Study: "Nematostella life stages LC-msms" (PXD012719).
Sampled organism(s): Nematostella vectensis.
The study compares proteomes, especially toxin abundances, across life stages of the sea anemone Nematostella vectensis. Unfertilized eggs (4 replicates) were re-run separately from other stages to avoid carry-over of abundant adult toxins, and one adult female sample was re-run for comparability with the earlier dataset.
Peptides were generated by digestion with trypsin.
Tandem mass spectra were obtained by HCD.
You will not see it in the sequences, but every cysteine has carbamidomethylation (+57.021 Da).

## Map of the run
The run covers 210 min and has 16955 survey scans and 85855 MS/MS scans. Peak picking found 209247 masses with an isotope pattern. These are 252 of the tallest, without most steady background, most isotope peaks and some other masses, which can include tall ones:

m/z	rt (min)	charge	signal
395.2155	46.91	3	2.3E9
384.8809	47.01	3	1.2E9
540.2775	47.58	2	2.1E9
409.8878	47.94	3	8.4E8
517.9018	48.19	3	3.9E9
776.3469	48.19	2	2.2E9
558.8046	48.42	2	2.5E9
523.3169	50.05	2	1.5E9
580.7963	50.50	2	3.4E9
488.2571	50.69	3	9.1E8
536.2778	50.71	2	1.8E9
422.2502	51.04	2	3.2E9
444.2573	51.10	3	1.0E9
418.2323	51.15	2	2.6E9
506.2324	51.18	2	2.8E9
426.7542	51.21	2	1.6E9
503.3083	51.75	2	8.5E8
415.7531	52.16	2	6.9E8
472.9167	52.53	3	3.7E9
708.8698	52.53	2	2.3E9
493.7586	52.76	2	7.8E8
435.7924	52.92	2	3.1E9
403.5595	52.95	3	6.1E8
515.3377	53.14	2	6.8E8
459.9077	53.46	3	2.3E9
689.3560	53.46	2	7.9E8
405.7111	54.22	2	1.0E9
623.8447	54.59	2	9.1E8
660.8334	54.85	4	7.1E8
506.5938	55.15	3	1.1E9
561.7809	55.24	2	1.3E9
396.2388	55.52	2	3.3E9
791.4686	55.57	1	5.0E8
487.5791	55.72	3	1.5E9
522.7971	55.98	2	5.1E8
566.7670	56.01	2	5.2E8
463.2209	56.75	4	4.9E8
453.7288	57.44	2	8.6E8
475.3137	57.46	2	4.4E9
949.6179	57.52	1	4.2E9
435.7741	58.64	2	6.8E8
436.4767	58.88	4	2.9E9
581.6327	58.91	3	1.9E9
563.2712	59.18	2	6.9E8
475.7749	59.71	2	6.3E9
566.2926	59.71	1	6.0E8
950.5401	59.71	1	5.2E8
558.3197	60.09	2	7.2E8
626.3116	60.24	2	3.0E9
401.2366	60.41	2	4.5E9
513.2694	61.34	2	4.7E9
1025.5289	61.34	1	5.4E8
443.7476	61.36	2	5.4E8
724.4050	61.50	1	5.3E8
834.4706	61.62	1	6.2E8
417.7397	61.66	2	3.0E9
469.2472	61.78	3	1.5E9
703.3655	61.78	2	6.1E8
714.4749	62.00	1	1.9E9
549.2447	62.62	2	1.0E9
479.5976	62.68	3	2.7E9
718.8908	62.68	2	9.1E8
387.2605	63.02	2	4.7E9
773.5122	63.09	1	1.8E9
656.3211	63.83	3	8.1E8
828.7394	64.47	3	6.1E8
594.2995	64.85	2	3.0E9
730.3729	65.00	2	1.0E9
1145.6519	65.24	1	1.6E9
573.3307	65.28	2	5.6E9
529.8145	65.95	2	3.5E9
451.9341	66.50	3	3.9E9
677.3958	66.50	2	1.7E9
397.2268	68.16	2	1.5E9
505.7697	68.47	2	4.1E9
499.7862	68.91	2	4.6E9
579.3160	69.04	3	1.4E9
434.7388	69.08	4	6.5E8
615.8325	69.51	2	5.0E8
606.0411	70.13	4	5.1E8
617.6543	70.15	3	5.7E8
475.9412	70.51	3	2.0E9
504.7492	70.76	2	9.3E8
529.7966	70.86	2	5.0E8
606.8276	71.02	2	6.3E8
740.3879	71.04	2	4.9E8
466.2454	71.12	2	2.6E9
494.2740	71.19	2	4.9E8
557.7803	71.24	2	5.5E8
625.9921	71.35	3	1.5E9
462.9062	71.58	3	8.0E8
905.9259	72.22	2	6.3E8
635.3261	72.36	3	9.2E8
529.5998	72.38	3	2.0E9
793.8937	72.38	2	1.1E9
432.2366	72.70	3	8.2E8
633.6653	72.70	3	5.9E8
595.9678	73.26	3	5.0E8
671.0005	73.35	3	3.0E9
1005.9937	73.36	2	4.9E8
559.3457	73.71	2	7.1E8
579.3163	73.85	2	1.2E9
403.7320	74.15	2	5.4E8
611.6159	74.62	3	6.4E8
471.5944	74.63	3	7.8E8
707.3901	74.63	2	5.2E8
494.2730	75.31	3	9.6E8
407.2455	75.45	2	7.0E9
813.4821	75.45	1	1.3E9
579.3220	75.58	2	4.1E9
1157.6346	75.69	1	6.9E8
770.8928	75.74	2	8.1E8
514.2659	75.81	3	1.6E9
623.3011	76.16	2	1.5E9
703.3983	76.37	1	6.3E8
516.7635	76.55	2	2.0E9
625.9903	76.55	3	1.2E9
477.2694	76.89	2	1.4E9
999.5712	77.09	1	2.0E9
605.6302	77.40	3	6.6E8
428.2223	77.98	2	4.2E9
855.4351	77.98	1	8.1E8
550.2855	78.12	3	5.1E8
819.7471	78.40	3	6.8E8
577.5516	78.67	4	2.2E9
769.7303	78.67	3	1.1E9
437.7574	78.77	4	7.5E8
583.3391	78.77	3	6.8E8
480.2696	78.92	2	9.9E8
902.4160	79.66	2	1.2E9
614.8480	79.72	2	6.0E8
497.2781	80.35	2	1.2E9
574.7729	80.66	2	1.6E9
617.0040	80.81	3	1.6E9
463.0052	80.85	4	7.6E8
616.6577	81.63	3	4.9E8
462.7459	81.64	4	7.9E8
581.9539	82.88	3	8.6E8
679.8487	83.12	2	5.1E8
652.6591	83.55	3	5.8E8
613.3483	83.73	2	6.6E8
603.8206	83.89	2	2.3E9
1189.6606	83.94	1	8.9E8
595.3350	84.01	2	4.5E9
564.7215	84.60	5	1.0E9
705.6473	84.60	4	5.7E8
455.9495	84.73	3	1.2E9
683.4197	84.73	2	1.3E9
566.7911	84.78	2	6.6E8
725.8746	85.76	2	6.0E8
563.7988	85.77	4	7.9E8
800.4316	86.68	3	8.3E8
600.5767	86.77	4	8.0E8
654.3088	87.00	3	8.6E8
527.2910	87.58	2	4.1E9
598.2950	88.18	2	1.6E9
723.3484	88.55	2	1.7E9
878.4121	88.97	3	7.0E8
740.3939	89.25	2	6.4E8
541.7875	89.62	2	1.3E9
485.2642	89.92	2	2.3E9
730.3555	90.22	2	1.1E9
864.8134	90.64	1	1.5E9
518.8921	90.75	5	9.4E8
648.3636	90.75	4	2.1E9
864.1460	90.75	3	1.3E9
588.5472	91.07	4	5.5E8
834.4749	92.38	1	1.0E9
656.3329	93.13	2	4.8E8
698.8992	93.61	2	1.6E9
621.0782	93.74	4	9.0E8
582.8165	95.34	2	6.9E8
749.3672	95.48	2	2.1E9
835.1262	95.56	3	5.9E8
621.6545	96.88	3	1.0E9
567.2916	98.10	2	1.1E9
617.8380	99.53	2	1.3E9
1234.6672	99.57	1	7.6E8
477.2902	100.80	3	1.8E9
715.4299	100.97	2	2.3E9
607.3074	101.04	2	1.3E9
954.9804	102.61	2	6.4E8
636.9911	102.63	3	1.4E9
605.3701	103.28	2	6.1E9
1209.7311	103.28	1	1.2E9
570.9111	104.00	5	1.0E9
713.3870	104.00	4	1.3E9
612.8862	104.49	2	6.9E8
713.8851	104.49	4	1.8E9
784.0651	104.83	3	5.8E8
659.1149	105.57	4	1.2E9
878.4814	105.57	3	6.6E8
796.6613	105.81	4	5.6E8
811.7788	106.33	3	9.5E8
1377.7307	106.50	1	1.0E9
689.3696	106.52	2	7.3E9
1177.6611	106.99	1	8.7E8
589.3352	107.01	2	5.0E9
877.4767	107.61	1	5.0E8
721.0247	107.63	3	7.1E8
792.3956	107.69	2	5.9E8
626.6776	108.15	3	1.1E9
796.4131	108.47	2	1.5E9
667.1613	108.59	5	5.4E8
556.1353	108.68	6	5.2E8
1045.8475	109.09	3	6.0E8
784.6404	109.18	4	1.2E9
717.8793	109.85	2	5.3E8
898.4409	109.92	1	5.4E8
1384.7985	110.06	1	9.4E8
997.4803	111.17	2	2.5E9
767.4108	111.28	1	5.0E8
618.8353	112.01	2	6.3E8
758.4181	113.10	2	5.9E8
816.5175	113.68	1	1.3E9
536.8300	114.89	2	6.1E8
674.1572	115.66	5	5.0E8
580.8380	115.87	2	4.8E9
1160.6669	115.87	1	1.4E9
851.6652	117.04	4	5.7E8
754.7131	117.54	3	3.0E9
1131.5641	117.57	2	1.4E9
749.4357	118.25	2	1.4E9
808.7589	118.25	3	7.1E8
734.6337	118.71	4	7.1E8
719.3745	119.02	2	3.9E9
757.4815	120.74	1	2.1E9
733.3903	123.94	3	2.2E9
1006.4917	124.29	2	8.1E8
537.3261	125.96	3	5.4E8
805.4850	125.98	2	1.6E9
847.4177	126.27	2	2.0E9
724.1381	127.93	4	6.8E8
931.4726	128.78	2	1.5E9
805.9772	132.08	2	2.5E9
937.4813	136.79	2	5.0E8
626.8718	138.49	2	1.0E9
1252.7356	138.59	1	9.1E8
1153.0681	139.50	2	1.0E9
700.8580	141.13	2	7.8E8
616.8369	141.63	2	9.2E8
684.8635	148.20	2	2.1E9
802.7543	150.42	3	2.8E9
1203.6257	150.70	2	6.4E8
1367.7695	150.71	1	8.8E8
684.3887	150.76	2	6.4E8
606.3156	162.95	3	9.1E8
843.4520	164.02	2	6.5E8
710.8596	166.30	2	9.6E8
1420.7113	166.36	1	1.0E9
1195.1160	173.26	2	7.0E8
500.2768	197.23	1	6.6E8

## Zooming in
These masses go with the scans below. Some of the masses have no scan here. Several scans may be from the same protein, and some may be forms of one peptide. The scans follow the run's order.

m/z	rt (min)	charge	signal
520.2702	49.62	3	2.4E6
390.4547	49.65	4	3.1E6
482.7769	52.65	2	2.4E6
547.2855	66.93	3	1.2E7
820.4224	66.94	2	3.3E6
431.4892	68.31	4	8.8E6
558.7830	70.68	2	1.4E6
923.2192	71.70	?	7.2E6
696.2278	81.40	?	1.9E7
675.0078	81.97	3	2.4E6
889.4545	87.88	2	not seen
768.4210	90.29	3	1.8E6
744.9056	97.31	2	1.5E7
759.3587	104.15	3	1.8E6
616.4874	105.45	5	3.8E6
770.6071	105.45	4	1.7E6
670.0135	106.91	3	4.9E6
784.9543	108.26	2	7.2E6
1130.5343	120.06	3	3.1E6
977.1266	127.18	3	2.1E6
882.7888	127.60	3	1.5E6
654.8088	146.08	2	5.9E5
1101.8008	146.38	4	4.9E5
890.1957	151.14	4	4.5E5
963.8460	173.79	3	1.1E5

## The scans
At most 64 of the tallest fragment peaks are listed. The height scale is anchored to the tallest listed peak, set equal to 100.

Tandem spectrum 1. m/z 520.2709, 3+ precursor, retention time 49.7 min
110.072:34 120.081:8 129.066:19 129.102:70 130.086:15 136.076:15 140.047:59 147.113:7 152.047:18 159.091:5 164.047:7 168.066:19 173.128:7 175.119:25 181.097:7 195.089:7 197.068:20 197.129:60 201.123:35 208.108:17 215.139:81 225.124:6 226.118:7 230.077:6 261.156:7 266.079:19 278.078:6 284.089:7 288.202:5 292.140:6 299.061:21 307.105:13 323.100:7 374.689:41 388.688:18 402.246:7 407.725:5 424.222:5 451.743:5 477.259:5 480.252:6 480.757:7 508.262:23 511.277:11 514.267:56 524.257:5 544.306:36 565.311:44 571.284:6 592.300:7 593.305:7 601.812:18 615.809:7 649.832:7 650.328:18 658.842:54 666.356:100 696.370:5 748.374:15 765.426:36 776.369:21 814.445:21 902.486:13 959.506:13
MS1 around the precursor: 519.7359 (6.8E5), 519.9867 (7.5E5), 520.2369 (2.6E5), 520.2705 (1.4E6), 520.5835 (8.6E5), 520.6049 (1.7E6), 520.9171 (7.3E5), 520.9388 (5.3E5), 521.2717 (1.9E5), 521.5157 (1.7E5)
Interpretation: EINDKGHVTYNLR
Estimated confidence: firm, 99%
Protein: Dipeptidyl peptidase 3 (dpp3, A7RZW4)
Peak annotations: 175.119 -> y1, 288.202 -> y2, 402.246 -> y3, 565.311 -> y4, 666.356 -> y5, 765.426 -> y6, 902.486 -> y7, 451.743 -> y7(2+), 959.506 -> y8, 480.252 -> y8(2+), 544.306 -> y9(2+), 601.812 -> y10(2+), 658.842 -> y11(2+), 477.259 -> y12(3+), 593.305 -> y10-NH3(2+), 649.832 -> y11-H2O(2+), 650.328 -> y11-NH3(2+), 225.124 -> b2-H2O, 292.140 -> b5-NH3(2+), 776.369 -> b7-H2O, 388.688 -> b7-H2O(2+), 215.139 -> a2, 514.267 -> precursor-H2O(3+), 173.128 -> int VT-CO, 195.089 -> int GH, 201.123 -> int VT, 230.077 -> int ND, 110.072 -> imm. H, 136.076 -> imm. Y, 480.757 -> y8(2+) iso1

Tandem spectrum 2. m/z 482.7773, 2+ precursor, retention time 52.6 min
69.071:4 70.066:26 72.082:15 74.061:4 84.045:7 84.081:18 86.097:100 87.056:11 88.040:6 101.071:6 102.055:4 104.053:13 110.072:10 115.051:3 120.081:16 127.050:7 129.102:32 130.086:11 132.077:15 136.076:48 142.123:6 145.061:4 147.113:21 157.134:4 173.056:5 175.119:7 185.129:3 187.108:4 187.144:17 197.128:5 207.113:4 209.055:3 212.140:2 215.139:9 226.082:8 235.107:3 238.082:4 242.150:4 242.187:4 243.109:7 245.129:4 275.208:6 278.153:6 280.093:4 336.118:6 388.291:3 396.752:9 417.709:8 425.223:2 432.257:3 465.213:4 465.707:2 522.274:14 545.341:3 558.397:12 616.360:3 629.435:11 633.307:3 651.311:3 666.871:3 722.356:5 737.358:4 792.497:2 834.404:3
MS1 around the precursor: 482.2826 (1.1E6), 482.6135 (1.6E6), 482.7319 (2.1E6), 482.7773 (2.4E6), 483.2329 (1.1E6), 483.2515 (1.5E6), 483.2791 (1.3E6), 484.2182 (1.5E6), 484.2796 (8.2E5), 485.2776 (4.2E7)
Interpretation: GDYAGLLKK
Estimated confidence: firm, 99%
Protein: Dipeptidyl peptidase 3 (dpp3, A7RZW4)
Peak annotations: 147.113 -> y1, 275.208 -> y2, 388.291 -> y3, 558.397 -> y5, 629.435 -> y6, 792.497 -> y7, 396.752 -> y7(2+), 173.056 -> b2, 336.118 -> b3, 129.102 -> y1-H2O, 130.086 -> y1-NH3, 145.061 -> a2, 242.150 -> int AGL, 84.081 -> imm. K-NH3, 86.097 -> imm. L/I, 88.040 -> imm. D, 136.076 -> imm. Y

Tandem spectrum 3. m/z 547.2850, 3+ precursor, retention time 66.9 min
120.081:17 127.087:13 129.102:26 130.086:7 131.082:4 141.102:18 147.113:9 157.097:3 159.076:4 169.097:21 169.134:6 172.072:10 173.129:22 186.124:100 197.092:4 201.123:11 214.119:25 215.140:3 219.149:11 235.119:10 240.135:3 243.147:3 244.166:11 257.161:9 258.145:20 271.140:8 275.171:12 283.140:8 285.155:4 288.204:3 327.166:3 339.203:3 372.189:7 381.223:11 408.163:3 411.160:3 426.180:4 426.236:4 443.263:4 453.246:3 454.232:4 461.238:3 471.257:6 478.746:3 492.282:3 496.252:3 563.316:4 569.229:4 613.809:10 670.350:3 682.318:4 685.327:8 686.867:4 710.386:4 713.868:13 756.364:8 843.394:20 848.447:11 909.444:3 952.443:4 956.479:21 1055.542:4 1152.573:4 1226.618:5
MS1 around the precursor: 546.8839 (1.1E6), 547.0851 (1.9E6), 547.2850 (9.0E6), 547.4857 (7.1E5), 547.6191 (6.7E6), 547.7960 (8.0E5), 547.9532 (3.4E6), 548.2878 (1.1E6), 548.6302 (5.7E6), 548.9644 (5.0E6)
Interpretation: NVSLGNVLSAHSADQK
Estimated confidence: firm, 99%
Protein: Dipeptidyl peptidase 3 (dpp3, A7RZW4)
Peak annotations: 147.113 -> y1, 275.171 -> y2, 461.238 -> y4, 685.327 -> y6, 756.364 -> y7, 843.394 -> y8, 956.479 -> y9, 478.746 -> y9(2+), 1055.542 -> y10, 1226.618 -> y12, 613.809 -> y12(2+), 670.350 -> y13(2+), 713.868 -> y14(2+), 214.119 -> b2, 471.257 -> b5, 129.102 -> y1-H2O, 130.086 -> y1-NH3, 257.161 -> y2-H2O, 258.145 -> y2-NH3, 372.189 -> y3-H2O, 1152.573 -> y11-NH3, 197.092 -> b2-NH3, 283.140 -> b3-H2O, 453.246 -> b5-H2O, 454.232 -> b5-NH3, 186.124 -> a2, 443.263 -> a5, 131.082 -> int SA-CO, 159.076 -> int SA, 172.072 -> int GN, 173.129 -> int SL-CO, 201.123 -> int SL, 271.140 -> int GNV, 285.155 -> int LGN, 411.160 -> int HSAD

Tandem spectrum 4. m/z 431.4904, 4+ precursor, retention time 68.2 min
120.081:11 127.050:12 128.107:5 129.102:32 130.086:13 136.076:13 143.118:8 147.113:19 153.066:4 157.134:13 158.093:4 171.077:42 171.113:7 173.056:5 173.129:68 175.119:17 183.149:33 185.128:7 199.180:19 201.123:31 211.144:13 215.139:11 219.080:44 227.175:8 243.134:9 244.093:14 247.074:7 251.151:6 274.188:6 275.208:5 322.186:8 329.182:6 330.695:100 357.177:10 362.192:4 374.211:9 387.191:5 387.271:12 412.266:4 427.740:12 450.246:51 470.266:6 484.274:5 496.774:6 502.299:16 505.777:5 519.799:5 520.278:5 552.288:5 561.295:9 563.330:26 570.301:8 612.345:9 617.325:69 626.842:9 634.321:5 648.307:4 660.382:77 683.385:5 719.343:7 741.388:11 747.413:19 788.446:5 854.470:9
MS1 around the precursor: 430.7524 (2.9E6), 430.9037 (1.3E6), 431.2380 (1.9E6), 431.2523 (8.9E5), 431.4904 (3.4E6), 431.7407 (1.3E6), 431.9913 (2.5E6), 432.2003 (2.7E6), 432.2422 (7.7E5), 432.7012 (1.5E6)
Interpretation: VASELNAAILEAEHKK
Estimated confidence: firm, 99%
Protein: Glucose-induced degradation protein 8 homolog (v1g247787, A7SWD3)
Peak annotations: 147.113 -> y1, 275.208 -> y2, 412.266 -> y3, 612.345 -> y5, 741.388 -> y6, 854.470 -> y7, 427.740 -> y7(2+), 519.799 -> y9(2+), 171.113 -> b2, 387.191 -> b4, 129.102 -> y1-H2O, 130.086 -> y1-NH3, 362.192 -> y6-H2O(2+), 143.118 -> a2

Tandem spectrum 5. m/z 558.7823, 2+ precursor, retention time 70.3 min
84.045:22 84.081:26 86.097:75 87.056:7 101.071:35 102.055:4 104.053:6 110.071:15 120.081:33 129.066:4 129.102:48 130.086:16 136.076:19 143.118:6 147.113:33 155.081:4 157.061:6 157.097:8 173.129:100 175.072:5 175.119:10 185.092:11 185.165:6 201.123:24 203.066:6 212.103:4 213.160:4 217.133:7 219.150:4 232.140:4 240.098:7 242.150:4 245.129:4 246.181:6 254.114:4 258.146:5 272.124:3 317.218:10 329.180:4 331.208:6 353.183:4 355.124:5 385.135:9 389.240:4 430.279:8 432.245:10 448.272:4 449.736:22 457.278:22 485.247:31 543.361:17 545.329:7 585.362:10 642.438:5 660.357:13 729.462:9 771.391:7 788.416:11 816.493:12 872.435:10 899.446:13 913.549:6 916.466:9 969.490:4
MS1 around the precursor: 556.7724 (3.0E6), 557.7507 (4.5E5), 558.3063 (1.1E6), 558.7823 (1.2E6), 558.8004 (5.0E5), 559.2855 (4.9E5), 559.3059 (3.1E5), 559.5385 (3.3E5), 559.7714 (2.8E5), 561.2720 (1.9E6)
Interpretation: FPGDDPVLEK
Estimated confidence: firm, 98%
Protein: Dipeptidyl peptidase 3 (dpp3, A7RZW4)
Peak annotations: 147.113 -> y1, 389.240 -> y3, 585.362 -> y5, 872.435 -> y8, 969.490 -> y9, 485.247 -> y9(2+), 245.129 -> b2, 129.102 -> y1-H2O, 130.086 -> y1-NH3, 258.146 -> y2-H2O, 217.133 -> a2, 385.135 -> int PGDD, 84.045 -> imm. E-H2O, 84.081 -> imm. K-NH3, 86.097 -> imm. L/I, 102.055 -> imm. E, 120.081 -> imm. F
Likely also present: SLQQDLDAVK [z=2] - 201.123 -> b2, 246.181 -> y2, 317.218 -> y3, 329.180 -> b3, 432.245 -> y4, 545.329 -> y5, 660.357 -> y6, 788.416 -> y7

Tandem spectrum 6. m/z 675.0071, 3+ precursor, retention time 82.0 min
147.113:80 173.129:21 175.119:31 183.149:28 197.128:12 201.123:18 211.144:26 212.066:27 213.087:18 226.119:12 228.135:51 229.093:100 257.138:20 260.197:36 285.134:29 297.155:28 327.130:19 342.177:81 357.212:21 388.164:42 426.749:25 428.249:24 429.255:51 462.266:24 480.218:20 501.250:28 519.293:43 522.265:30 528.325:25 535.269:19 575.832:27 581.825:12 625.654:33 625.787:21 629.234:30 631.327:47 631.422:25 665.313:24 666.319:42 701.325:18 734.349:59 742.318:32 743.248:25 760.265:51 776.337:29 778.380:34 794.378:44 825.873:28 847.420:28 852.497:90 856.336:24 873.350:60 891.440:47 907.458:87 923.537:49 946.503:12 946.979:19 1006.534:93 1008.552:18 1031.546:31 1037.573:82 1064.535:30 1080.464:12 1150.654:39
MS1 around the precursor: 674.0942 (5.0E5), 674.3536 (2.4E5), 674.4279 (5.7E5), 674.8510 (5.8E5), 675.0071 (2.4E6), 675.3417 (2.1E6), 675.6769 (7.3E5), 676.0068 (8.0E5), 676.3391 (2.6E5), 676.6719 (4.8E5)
Interpretation: MPDNCAAIINAGGHEVILK
Estimated confidence: firm, 99%
Protein: LRRK2 ARM repeat domain-containing protein (NEMVEDRAFT_v1g244842, A7SF56)
Peak annotations: 147.113 -> y1, 260.197 -> y2, 852.497 -> y8, 426.749 -> y8(2+), 923.537 -> y9, 462.266 -> y9(2+), 1037.573 -> y10, 519.293 -> y10(2+), 1150.654 -> y11, 575.832 -> y11(2+), 946.503 -> y18(2+), 631.327 -> y18(3+), 760.265 -> b7, 873.350 -> b8, 776.337 -> b15(2+), 825.873 -> b16(2+), 743.248 -> b7-NH3, 856.336 -> b8-NH3, 327.130 -> int PDN, 629.234 -> int PDNCAA

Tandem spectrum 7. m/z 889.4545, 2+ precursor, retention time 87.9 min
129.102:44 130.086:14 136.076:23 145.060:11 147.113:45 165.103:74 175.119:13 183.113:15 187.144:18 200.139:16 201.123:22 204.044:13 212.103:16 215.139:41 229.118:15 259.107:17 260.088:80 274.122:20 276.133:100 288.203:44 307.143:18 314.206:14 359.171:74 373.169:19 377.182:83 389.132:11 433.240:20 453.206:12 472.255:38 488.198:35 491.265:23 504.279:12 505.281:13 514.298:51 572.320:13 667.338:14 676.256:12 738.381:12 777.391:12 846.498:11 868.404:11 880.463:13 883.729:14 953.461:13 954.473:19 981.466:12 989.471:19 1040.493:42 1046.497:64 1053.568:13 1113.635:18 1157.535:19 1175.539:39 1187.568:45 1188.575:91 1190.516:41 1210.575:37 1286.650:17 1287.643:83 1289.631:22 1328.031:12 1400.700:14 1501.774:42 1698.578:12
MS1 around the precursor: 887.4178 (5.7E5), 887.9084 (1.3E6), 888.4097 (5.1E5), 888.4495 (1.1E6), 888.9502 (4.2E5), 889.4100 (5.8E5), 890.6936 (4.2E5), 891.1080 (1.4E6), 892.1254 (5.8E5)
Interpretation: FQTIVFSSQAYATNAK selected as M+2
Estimated confidence: firm, 99%
Protein: Dipeptidyl peptidase 3 (dpp3, A7RZW4)
Peak annotations: 147.113 -> y1, 433.240 -> y4, 504.279 -> y5, 667.338 -> y6, 738.381 -> y7, 953.461 -> y9, 1040.493 -> y10, 1187.568 -> y11, 1286.650 -> y12, 276.133 -> b2, 377.182 -> b3, 129.102 -> y1-H2O, 130.086 -> y1-NH3, 200.139 -> y2-H2O, 201.123 -> y2-NH3, 259.107 -> b2-NH3, 359.171 -> b3-H2O, 472.255 -> b4-H2O, 314.206 -> int TIV, 136.076 -> imm. Y, 505.281 -> y5 iso1, 1188.575 -> y11 iso1, 1287.643 -> y12 iso1

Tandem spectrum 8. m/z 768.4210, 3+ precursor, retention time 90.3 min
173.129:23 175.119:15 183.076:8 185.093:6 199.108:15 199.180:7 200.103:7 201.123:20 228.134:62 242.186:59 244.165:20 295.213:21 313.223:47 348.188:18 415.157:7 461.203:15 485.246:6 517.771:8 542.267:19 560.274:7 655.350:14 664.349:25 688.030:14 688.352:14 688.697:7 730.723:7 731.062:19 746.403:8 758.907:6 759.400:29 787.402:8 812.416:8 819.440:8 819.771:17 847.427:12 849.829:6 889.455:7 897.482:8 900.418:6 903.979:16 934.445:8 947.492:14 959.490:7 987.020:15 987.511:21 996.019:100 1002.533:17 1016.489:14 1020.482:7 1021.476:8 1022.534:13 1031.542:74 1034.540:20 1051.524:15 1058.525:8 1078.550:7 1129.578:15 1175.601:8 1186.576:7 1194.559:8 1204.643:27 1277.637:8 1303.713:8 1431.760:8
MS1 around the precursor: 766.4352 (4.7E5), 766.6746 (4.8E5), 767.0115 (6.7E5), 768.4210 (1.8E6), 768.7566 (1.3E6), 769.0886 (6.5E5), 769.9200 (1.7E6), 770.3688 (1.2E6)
Interpretation: LKAPSFEVQVGLHELLGHGSGK
Estimated confidence: firm, 99%
Protein: Dipeptidyl peptidase 3 (dpp3, A7RZW4)
Peak annotations: 348.188 -> y4, 485.246 -> y5, 542.267 -> y6, 655.350 -> y7, 897.482 -> y9, 1034.540 -> y10, 517.771 -> y10(2+), 1204.643 -> y12, 1303.713 -> y13, 1431.760 -> y14, 903.979 -> y17(2+), 947.492 -> y18(2+), 996.019 -> y19(2+), 664.349 -> y19(3+), 1031.542 -> y20(2+), 688.030 -> y20(3+), 730.723 -> y21(3+), 242.186 -> b2, 313.223 -> b3, 987.020 -> y19-H2O(2+), 987.511 -> y19-NH3(2+), 1022.534 -> y20-H2O(2+), 295.213 -> b3-H2O, 185.093 -> int PS, 228.134 -> int VQ, 461.203 -> int PSFE, 560.274 -> int PSFEV

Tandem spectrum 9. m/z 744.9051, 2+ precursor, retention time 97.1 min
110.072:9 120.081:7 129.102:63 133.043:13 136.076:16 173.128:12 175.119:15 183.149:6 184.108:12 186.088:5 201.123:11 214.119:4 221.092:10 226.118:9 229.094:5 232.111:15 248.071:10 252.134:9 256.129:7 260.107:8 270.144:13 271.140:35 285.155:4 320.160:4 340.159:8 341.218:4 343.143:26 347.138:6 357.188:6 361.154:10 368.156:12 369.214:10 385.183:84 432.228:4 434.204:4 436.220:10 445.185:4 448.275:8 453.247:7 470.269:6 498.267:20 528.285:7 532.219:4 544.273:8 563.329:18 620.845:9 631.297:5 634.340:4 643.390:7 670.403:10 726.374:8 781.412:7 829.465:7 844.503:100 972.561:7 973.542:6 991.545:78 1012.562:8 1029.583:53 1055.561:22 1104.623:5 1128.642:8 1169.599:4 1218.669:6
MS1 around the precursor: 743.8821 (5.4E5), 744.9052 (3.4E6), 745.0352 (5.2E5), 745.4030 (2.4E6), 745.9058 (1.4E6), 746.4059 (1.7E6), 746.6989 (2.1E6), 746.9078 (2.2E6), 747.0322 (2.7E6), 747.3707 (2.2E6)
Interpretation: ISCVGQPAIGAFLR
Estimated confidence: firm, 99%
Protein: Dipeptidyl peptidase 3 (dpp3, A7RZW4)
Peak annotations: 175.119 -> y1, 563.329 -> y5, 844.503 -> y8, 972.561 -> y9, 1029.583 -> y10, 1128.642 -> y11, 201.123 -> b2, 361.154 -> b3, 1012.562 -> y10-NH3, 343.143 -> b3-H2O, 173.128 -> a2, 285.155 -> int VGQ, 347.138 -> int SCV, 445.185 -> int CVGQ, 120.081 -> imm. F, 133.043 -> imm. C(cam)

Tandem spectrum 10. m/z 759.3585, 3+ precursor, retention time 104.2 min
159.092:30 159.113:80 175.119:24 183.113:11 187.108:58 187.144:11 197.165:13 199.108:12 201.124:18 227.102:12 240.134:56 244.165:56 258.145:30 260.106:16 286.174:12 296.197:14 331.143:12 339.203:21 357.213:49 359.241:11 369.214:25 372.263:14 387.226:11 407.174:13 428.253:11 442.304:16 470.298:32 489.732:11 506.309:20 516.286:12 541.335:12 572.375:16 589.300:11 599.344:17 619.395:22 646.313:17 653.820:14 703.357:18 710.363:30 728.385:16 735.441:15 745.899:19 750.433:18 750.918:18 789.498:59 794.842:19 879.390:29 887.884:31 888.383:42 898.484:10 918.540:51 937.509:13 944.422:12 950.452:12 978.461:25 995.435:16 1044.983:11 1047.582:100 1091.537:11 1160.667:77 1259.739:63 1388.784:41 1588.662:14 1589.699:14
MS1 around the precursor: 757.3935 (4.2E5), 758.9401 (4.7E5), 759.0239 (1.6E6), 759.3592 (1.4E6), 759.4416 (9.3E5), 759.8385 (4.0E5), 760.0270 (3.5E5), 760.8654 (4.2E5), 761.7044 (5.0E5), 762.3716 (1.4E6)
Interpretation: SVVTLWSDCCEAMYSLKPK selected as M+2
Estimated confidence: firm, 99%
Protein: Dipeptidyl peptidase 3 (dpp3, A7RZW4)
Peak annotations: 244.165 -> y2, 372.263 -> y3, 572.375 -> y5, 735.441 -> y6, 937.509 -> y8, 1588.662 -> y13, 794.842 -> y13(2+), 887.884 -> y14(2+), 944.422 -> y15(2+), 187.108 -> b2, 286.174 -> b3, 387.226 -> b4, 369.214 -> b4-H2O, 159.113 -> a2, 159.092 -> imm. W, 888.383 -> y14(2+) iso1

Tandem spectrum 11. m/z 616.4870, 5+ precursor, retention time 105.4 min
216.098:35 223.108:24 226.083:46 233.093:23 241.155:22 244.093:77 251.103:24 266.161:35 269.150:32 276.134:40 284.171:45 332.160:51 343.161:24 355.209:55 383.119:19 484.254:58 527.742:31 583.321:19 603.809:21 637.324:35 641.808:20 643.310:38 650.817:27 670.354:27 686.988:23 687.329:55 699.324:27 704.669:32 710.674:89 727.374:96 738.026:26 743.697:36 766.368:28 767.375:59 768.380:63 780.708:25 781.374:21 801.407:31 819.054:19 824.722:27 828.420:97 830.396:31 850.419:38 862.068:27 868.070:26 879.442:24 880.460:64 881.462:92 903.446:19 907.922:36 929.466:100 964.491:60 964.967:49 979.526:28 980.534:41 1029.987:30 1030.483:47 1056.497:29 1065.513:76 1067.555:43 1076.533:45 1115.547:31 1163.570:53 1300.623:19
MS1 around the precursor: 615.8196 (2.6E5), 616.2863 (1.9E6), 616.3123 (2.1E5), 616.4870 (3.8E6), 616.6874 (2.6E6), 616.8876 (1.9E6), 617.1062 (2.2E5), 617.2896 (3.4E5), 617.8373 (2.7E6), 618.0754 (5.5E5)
Interpretation: GFASNENEVAMLDHYVHSFTTGSVEAHK selected as M+1
Estimated confidence: good, 90%
Protein: Dipeptidyl peptidase 3 (dpp3, A7RZW4)
Peak annotations: 284.171 -> y2, 355.209 -> y3, 484.254 -> y4, 583.321 -> y5, 670.354 -> y6, 727.374 -> y7, 828.420 -> y8, 929.466 -> y9, 1076.533 -> y10, 1163.570 -> y11, 1300.623 -> y12, 650.817 -> y12(2+), 850.419 -> y15(2+), 907.922 -> y16(2+), 643.310 -> y17(3+), 1029.987 -> y18(2+), 686.988 -> y18(3+), 1065.513 -> y19(2+), 710.674 -> y19(3+), 743.697 -> y20(3+), 824.722 -> y22(3+), 276.134 -> b3, 266.161 -> y2-H2O, 641.808 -> y12-H2O(2+), 1056.497 -> y19-H2O(2+), 216.098 -> int NE-CO, 226.083 -> int NE-H2O, 244.093 -> int NE, 343.161 -> int NEV, 687.329 -> y18(3+) iso1, 1030.483 -> y18(2+) iso1

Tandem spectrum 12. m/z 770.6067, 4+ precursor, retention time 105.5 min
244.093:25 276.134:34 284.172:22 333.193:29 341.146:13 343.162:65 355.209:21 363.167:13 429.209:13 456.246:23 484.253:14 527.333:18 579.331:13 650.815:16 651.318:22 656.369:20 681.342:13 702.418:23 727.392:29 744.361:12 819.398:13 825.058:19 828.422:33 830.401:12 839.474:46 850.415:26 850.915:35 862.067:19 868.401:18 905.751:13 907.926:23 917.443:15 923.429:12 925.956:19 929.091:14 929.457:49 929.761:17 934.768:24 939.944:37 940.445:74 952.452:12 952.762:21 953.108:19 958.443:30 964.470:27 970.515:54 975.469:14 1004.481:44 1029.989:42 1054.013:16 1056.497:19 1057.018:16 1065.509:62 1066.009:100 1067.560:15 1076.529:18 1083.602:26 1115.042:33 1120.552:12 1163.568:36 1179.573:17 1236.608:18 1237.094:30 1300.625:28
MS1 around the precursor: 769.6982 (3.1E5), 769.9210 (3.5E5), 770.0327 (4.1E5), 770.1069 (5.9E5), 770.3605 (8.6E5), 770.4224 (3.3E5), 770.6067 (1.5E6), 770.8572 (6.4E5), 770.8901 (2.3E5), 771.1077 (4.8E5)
Interpretation: GFASNENEVAMLDHYVHSFTTGSVEAHK selected as M+2
Estimated confidence: fair, 80%
Alternatives: GFASNEN[+0.9840]EVAMLDHYVHSFTTGSVEAHK selected as M+1 (speculative, 10%); GFASN[+0.9840]ENEVAMLDHYVHSFTTGSVEAHK selected as M+1 (speculative, 10%)
A deamidated peptide is hard to tell from a heavier isotope of the unmodified one.
Protein: Dipeptidyl peptidase 3 (dpp3, A7RZW4)
Peak annotations (best match): 284.172 -> y2, 355.209 -> y3, 484.253 -> y4, 828.422 -> y8, 1076.529 -> y10, 1163.568 -> y11, 1300.625 -> y12, 650.815 -> y12(2+), 850.415 -> y15(2+), 907.926 -> y16(2+), 964.470 -> y17(2+), 1029.989 -> y18(2+), 1065.509 -> y19(2+), 1115.042 -> y20(2+), 1179.573 -> y21(2+), 905.751 -> y24(3+), 934.768 -> y25(3+), 958.443 -> y26(3+), 276.134 -> b3, 363.167 -> b4, 1056.497 -> y19-H2O(2+), 343.162 -> int NEV, 651.318 -> y12(2+) iso1, 850.915 -> y15(2+) iso1, 1066.009 -> y19(2+) iso1

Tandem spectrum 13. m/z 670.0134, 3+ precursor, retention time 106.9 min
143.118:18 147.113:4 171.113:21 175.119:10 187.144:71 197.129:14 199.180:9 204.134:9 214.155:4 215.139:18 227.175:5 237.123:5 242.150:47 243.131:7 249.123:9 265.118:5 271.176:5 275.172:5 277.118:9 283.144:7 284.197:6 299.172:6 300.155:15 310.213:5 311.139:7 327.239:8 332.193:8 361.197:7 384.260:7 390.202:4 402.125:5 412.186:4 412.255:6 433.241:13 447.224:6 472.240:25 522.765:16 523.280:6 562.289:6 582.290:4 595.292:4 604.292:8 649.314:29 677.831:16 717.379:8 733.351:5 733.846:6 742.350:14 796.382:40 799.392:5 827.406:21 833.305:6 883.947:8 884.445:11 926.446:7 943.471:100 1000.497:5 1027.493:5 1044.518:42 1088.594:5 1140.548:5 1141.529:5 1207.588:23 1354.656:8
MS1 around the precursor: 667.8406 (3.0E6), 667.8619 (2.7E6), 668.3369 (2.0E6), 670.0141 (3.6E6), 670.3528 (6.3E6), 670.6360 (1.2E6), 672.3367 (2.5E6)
Interpretation: AGLLGLEFYTPENNKWR
Estimated confidence: firm, 99%
Protein: Dipeptidyl peptidase 3 (dpp3, A7RZW4)
Peak annotations: 175.119 -> y1, 361.197 -> y2, 717.379 -> y5, 943.471 -> y7, 472.240 -> y7(2+), 1044.518 -> y8, 522.765 -> y8(2+), 1207.588 -> y9, 604.292 -> y9(2+), 1354.656 -> y10, 677.831 -> y10(2+), 742.350 -> y11(2+), 827.406 -> y13(2+), 883.947 -> y14(2+), 242.150 -> b3, 412.255 -> b5, 926.446 -> y7-NH3, 1027.493 -> y8-NH3, 595.292 -> y9-H2O(2+), 733.351 -> y11-H2O(2+), 214.155 -> a3, 384.260 -> a5, 143.118 -> int GL-CO, 171.113 -> int GL, 199.180 -> int LL-CO, 215.139 -> int LE-CO, 227.175 -> int LL, 237.123 -> int YT-CO, 243.131 -> int LE, 249.123 -> int EF-CO, 265.118 -> int YT, 277.118 -> int EF, 283.144 -> int FY-CO, 284.197 -> int GLL, 300.155 -> int GLE, 311.139 -> int FY, 390.202 -> int LEF, 412.186 -> int FYT, 447.224 -> int GLEF, 733.846 -> y11-H2O(2+) iso1, 884.445 -> y14(2+) iso1

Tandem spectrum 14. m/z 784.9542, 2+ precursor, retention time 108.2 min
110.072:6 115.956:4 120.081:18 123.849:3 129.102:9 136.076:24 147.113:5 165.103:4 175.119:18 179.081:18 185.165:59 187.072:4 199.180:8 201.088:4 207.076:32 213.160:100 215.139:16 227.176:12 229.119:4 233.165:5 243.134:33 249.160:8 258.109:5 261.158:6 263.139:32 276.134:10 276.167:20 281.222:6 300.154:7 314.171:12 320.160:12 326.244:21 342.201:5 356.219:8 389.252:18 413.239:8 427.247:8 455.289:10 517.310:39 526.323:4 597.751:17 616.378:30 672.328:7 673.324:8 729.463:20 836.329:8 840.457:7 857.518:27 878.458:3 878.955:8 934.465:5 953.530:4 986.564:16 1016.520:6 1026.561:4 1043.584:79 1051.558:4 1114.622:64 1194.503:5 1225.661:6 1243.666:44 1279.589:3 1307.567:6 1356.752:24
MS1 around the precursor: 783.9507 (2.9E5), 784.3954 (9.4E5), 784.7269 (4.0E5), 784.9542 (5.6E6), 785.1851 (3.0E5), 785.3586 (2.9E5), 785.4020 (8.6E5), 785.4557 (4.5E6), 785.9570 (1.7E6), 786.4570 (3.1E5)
Interpretation: VLLEAGEQLVQLTR
Estimated confidence: firm, 99%
Protein: Dipeptidyl peptidase 3 (dpp3, A7RZW4)
Peak annotations: 175.119 -> y1, 276.167 -> y2, 389.252 -> y3, 517.310 -> y4, 616.378 -> y5, 729.463 -> y6, 857.518 -> y7, 986.564 -> y8, 1043.584 -> y9, 1114.622 -> y10, 1243.666 -> y11, 1356.752 -> y12, 213.160 -> b2, 326.244 -> b3, 455.289 -> b4, 526.323 -> b5, 953.530 -> b9, 1026.561 -> y9-NH3, 1225.661 -> y11-H2O, 185.165 -> a2, 187.072 -> int GE, 199.180 -> int LL-CO, 201.088 -> int EA, 215.139 -> int LT, 227.176 -> int LL, 243.134 -> int LE, 258.109 -> int EQ, 314.171 -> int LEA, 356.219 -> int LLE

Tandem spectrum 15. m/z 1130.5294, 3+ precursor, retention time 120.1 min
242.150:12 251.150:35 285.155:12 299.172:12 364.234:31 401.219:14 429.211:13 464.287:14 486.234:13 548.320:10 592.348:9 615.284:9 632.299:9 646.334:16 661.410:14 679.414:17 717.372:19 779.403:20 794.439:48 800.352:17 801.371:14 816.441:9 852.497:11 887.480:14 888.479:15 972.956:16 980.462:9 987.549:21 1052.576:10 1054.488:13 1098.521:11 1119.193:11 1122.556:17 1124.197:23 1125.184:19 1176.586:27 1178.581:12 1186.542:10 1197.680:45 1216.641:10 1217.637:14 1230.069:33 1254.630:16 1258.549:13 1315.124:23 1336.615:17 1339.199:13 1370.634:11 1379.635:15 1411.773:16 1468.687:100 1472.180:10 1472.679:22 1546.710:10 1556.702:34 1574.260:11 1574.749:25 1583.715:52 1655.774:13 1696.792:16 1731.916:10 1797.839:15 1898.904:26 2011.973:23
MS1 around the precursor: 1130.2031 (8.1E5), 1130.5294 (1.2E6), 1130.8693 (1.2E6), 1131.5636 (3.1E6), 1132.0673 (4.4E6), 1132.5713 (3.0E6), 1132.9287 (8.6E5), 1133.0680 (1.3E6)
Interpretation: QLGFGEQGISTYYSSNCNKSDAEFIQGFLK selected as M+1
Estimated confidence: fair, 80%
Alternatives: QLGFGEQ[+0.9840]GISTYYSSNCNKSDAEFIQGFLK (speculative, 10%)
A deamidated peptide is hard to tell from a heavier isotope of the unmodified one.
Protein: Dipeptidyl peptidase 3 (dpp3, A7RZW4)
Peak annotations (best match): 464.287 -> y4, 592.348 -> y5, 852.497 -> y7, 1052.576 -> y9, 1254.630 -> y11, 972.956 -> y17(2+), 1054.488 -> y18(2+), 1186.542 -> y20(2+), 1230.069 -> y21(2+), 1315.124 -> y23(2+), 1472.180 -> y26(2+), 242.150 -> b2, 299.172 -> b3, 632.299 -> b6, 1370.634 -> y24-NH3(2+), 429.211 -> b4-NH3, 486.234 -> b5-NH3, 615.284 -> b6-NH3, 800.352 -> b8-NH3, 1556.702 -> b28-NH3(2+), 1124.197 -> precursor-H2O(3+), 1472.679 -> y26(2+) iso1

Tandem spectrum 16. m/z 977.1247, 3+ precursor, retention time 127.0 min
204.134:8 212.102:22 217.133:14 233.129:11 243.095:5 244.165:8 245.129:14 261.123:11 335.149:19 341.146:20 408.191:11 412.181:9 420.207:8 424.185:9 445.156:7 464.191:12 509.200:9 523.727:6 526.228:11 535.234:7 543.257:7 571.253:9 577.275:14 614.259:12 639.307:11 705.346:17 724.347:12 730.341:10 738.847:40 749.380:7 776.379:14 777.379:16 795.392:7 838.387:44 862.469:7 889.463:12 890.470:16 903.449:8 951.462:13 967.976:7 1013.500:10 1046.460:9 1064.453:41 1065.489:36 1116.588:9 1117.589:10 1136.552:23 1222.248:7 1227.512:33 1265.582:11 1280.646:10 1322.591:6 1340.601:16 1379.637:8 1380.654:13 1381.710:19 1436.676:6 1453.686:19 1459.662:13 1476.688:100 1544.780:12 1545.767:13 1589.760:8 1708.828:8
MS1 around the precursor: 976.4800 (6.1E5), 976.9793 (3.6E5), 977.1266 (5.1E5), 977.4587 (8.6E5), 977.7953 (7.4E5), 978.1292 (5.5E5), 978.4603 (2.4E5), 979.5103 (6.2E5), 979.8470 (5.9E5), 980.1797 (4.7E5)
Interpretation: [+42.0106]-AESDFDKTQYIIPNEANINFLECR
Estimated confidence: firm, 99%
Protein: Dipeptidyl peptidase 3 (dpp3, A7RZW4)
Peak annotations: 335.149 -> y2, 464.191 -> y3, 577.275 -> y4, 724.347 -> y5, 838.387 -> y6, 951.462 -> y7, 1136.552 -> y9, 1265.582 -> y10, 1379.637 -> y11, 1476.688 -> y12, 738.847 -> y12(2+), 1589.760 -> y13, 795.392 -> y13(2+), 243.095 -> b2, 445.156 -> b4, 1064.453 -> b9, 1227.512 -> b10, 614.259 -> b10(2+), 1340.601 -> b11, 1453.686 -> b12, 1459.662 -> y12-NH3, 730.341 -> y12-NH3(2+), 523.727 -> b9-H2O(2+), 1322.591 -> b11-H2O, 1436.676 -> b12-NH3, 212.102 -> int PN, 341.146 -> int PNE, 412.181 -> int PNEA, 526.228 -> int PNEAN, 639.307 -> int PNEANI

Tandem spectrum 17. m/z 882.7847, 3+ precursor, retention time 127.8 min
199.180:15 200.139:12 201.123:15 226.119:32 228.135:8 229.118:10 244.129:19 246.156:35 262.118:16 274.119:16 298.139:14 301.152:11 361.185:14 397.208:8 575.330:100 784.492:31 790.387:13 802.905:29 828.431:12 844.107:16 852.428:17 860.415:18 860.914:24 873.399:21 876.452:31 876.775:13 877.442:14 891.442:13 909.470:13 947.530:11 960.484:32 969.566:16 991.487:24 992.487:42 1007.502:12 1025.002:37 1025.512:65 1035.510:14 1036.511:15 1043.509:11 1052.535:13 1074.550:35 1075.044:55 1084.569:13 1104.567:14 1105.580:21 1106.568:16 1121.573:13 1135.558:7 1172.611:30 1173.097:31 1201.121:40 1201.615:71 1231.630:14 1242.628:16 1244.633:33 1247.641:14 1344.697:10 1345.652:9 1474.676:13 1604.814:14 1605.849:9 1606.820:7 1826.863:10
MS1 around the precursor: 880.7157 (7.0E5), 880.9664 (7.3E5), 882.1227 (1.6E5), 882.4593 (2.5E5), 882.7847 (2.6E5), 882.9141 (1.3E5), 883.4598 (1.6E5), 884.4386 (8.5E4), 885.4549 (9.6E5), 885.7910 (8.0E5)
Interpretation: DKGPVVETYIGFIESYRDPFGVR selected as M+2
Estimated confidence: good, 90%
Protein: Dipeptidyl peptidase 3 (dpp3, A7RZW4)
Peak annotations: 575.330 -> y5, 828.431 -> y14(2+), 960.484 -> y16(2+), 1025.002 -> y17(2+), 1074.550 -> y18(2+), 1172.611 -> y20(2+), 1201.121 -> y21(2+), 244.129 -> b2, 301.152 -> b3, 1035.510 -> b18(2+), 992.487 -> y8-NH3, 226.119 -> b2-H2O, 1084.569 -> b10-H2O, 891.442 -> b16-NH3(2+), 1075.044 -> b19-H2O(2+), 876.452 -> precursor-NH3(3+), 1025.512 -> y17(2+) iso1, 1201.615 -> y21(2+) iso1

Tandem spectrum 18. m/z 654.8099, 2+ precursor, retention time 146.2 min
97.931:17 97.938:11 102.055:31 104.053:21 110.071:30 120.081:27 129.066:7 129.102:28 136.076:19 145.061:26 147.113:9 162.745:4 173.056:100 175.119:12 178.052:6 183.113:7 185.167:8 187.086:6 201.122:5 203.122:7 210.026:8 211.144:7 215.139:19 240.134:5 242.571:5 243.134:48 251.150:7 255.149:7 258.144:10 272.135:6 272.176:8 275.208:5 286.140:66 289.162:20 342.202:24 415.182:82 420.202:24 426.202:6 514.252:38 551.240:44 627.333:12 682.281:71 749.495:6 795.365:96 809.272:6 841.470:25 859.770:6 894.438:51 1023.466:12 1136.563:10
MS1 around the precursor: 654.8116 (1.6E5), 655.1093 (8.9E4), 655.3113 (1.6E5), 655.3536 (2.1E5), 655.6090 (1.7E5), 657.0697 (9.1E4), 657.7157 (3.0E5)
Interpretation: GDLEQAVSM[+15.9949]TNK
Estimated confidence: speculative, 35%
Protein: Glucose-induced degradation protein 8 homolog (v1g247787, A7SWD3), if the peptide is right
Peak annotations: 147.113 -> y1, 894.438 -> y8, 1023.466 -> y9, 1136.563 -> y10, 173.056 -> b2, 286.140 -> b3, 415.182 -> b4, 129.102 -> y1-H2O, 145.061 -> a2, 258.144 -> a3, 102.055 -> imm. E, 104.053 -> imm. M

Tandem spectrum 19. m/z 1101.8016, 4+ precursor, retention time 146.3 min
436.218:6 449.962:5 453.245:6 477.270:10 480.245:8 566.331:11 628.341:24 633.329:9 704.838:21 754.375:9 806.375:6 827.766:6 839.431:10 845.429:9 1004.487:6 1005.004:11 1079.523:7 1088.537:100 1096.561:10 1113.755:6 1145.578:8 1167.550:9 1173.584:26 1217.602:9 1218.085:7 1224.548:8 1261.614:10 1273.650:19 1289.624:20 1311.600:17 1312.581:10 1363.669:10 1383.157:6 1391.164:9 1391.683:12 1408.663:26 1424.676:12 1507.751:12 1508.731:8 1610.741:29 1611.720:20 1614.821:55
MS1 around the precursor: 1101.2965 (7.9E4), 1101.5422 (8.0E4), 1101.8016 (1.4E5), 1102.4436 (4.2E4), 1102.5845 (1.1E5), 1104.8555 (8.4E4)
Interpretation: DTFLRPDFTSLDVLGFGSSGIPAGINIPNYDEIRQDEGFK selected as M+3
Estimated confidence: good, 90%
Protein: Dipeptidyl peptidase 3 (dpp3, A7RZW4)
Peak annotations: 480.245 -> y4, 1610.741 -> y13, 1004.487 -> y17(2+), 1088.537 -> y19(2+), 1173.584 -> y21(2+), 1391.164 -> y26(2+), 633.329 -> b5, 845.429 -> b7, 1408.663 -> b12, 704.838 -> b12(2+), 1507.751 -> b13, 754.375 -> b13(2+), 839.431 -> b15(2+), 1079.523 -> y19-H2O(2+), 1217.602 -> b24-NH3(2+), 1273.650 -> b25-H2O(2+), 1096.561 -> precursor-H2O(4+), 453.245 -> int PAGIN, 566.331 -> int PAGINI

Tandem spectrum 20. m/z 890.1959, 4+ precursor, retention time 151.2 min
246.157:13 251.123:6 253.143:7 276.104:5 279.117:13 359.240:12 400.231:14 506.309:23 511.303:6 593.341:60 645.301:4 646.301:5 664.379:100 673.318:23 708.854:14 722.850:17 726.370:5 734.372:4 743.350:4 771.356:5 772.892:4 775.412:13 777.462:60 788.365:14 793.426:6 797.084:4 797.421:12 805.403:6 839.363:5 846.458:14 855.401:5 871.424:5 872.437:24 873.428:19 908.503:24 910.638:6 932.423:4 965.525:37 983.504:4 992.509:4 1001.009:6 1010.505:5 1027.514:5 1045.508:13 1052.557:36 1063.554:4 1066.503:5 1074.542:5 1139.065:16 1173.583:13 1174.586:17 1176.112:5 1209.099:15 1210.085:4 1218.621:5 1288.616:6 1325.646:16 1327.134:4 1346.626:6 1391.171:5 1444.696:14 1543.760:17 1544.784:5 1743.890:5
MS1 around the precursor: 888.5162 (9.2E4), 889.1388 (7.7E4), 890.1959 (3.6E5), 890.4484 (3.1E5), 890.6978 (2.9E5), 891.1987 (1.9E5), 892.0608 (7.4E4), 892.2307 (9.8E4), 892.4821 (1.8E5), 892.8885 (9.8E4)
Interpretation: MFVQSHTTIQDGVVSLKEFEASASGMIASFIAR
Estimated confidence: firm, 99%
Protein: Dipeptidyl peptidase 3 (dpp3, A7RZW4)
Peak annotations: 246.157 -> y2, 359.240 -> y3, 506.309 -> y4, 593.341 -> y5, 664.379 -> y6, 777.462 -> y7, 908.503 -> y8, 965.525 -> y9, 1052.557 -> y10, 279.117 -> b2, 932.423 -> b8, 1045.508 -> b9, 1173.583 -> b10, 673.318 -> b12(2+), 1444.696 -> b13, 722.850 -> b13(2+), 1543.760 -> b14, 1743.890 -> b16, 872.437 -> b16(2+), 1001.009 -> b18(2+), 1074.542 -> b19(2+), 1139.065 -> b20(2+), 1174.586 -> b21(2+), 1325.646 -> b25(2+), 1391.171 -> b26(2+), 1027.514 -> b9-H2O, 1209.099 -> b22-H2O(2+), 251.123 -> a2, 276.104 -> int SGM

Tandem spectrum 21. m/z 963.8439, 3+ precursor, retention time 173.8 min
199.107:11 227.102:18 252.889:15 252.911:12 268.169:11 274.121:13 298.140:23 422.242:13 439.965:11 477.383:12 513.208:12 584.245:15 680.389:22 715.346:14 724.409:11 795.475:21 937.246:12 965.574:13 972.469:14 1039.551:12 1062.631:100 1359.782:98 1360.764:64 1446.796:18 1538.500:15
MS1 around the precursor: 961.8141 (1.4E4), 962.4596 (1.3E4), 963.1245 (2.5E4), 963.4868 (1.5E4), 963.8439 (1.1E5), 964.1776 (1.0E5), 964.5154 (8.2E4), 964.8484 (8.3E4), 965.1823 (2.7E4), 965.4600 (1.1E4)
Interpretation: ASWEGALICLLQTSPEAPGIFLLFQK
Estimated confidence: good, 90%
Protein: Dipeptidyl peptidase 3 (dpp3, A7RZW4)
Peak annotations: 422.242 -> y3, 268.169 -> y4(2+), 795.475 -> y6, 965.574 -> y8, 1062.631 -> y9, 1359.782 -> y12, 680.389 -> y12(2+), 1446.796 -> y13, 715.346 -> b7, 513.208 -> b5-H2O, 584.245 -> b6-H2O, 199.107 -> int PE-CO, 227.102 -> int PE, 274.121 -> int SW, 298.140 -> int PEA

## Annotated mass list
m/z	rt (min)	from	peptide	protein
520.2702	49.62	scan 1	EINDKGHVTYNLR	dpp3
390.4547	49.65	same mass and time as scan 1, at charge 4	EINDKGHVTYNLR	dpp3
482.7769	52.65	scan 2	GDYAGLLKK	dpp3
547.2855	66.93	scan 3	NVSLGNVLSAHSADQK	dpp3
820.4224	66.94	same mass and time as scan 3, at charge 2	NVSLGNVLSAHSADQK	dpp3
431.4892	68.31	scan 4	VASELNAAILEAEHKK	v1g247787
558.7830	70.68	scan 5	FPGDDPVLEK	dpp3
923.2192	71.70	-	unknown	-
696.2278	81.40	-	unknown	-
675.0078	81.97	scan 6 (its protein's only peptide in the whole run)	MPDNCAAIINAGGHEVILK	LRRK2 ARM repeat domain-containing protein (A7SF56) (rests on one peptide)
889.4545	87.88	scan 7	FQTIVFSSQAYATNAK selected as M+2	dpp3
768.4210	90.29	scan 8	LKAPSFEVQVGLHELLGHGSGK	dpp3
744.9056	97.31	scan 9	ISCVGQPAIGAFLR	dpp3
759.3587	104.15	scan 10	SVVTLWSDCCEAMYSLKPK selected as M+2	dpp3
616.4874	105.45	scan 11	GFASNENEVAMLDHYVHSFTTGSVEAHK selected as M+1	dpp3
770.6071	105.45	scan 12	GFASNENEVAMLDHYVHSFTTGSVEAHK selected as M+2 (uncertain)	dpp3
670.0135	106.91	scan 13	AGLLGLEFYTPENNKWR	dpp3
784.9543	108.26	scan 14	VLLEAGEQLVQLTR	dpp3
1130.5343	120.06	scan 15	QLGFGEQGISTYYSSNCNKSDAEFIQGFLK selected as M+1 (uncertain)	dpp3
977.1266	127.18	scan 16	[+42.0106]-AESDFDKTQYIIPNEANINFLECR	dpp3
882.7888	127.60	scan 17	DKGPVVETYIGFIESYRDPFGVR selected as M+2	dpp3
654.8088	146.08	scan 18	GDLEQAVSM[+15.9949]TNK (only a guess)	v1g247787, if the peptide is right
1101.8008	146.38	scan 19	DTFLRPDFTSLDVLGFGSSGIPAGINIPNYDEIRQDEGFK selected as M+3	dpp3
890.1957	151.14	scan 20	MFVQSHTTIQDGVVSLKEFEASASGMIASFIAR	dpp3
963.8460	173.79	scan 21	ASWEGALICLLQTSPEAPGIFLLFQK	dpp3

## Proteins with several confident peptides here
- Scans 1, 2, 3, 5, 7, 8, 9, 10, 11, 12, 13, 14, 15, 16, 17, 19, 20 and 21: 17 peptides of Dipeptidyl peptidase 3 (dpp3, A7RZW4). These scans cover residues 2-25, 45-70, 130-164, 167-196, 210-222, 260-268, 278-305, 314-336, 377-432, 447-468, 558-574, 587-600, 619-632 and 676-718 of its 729 residues.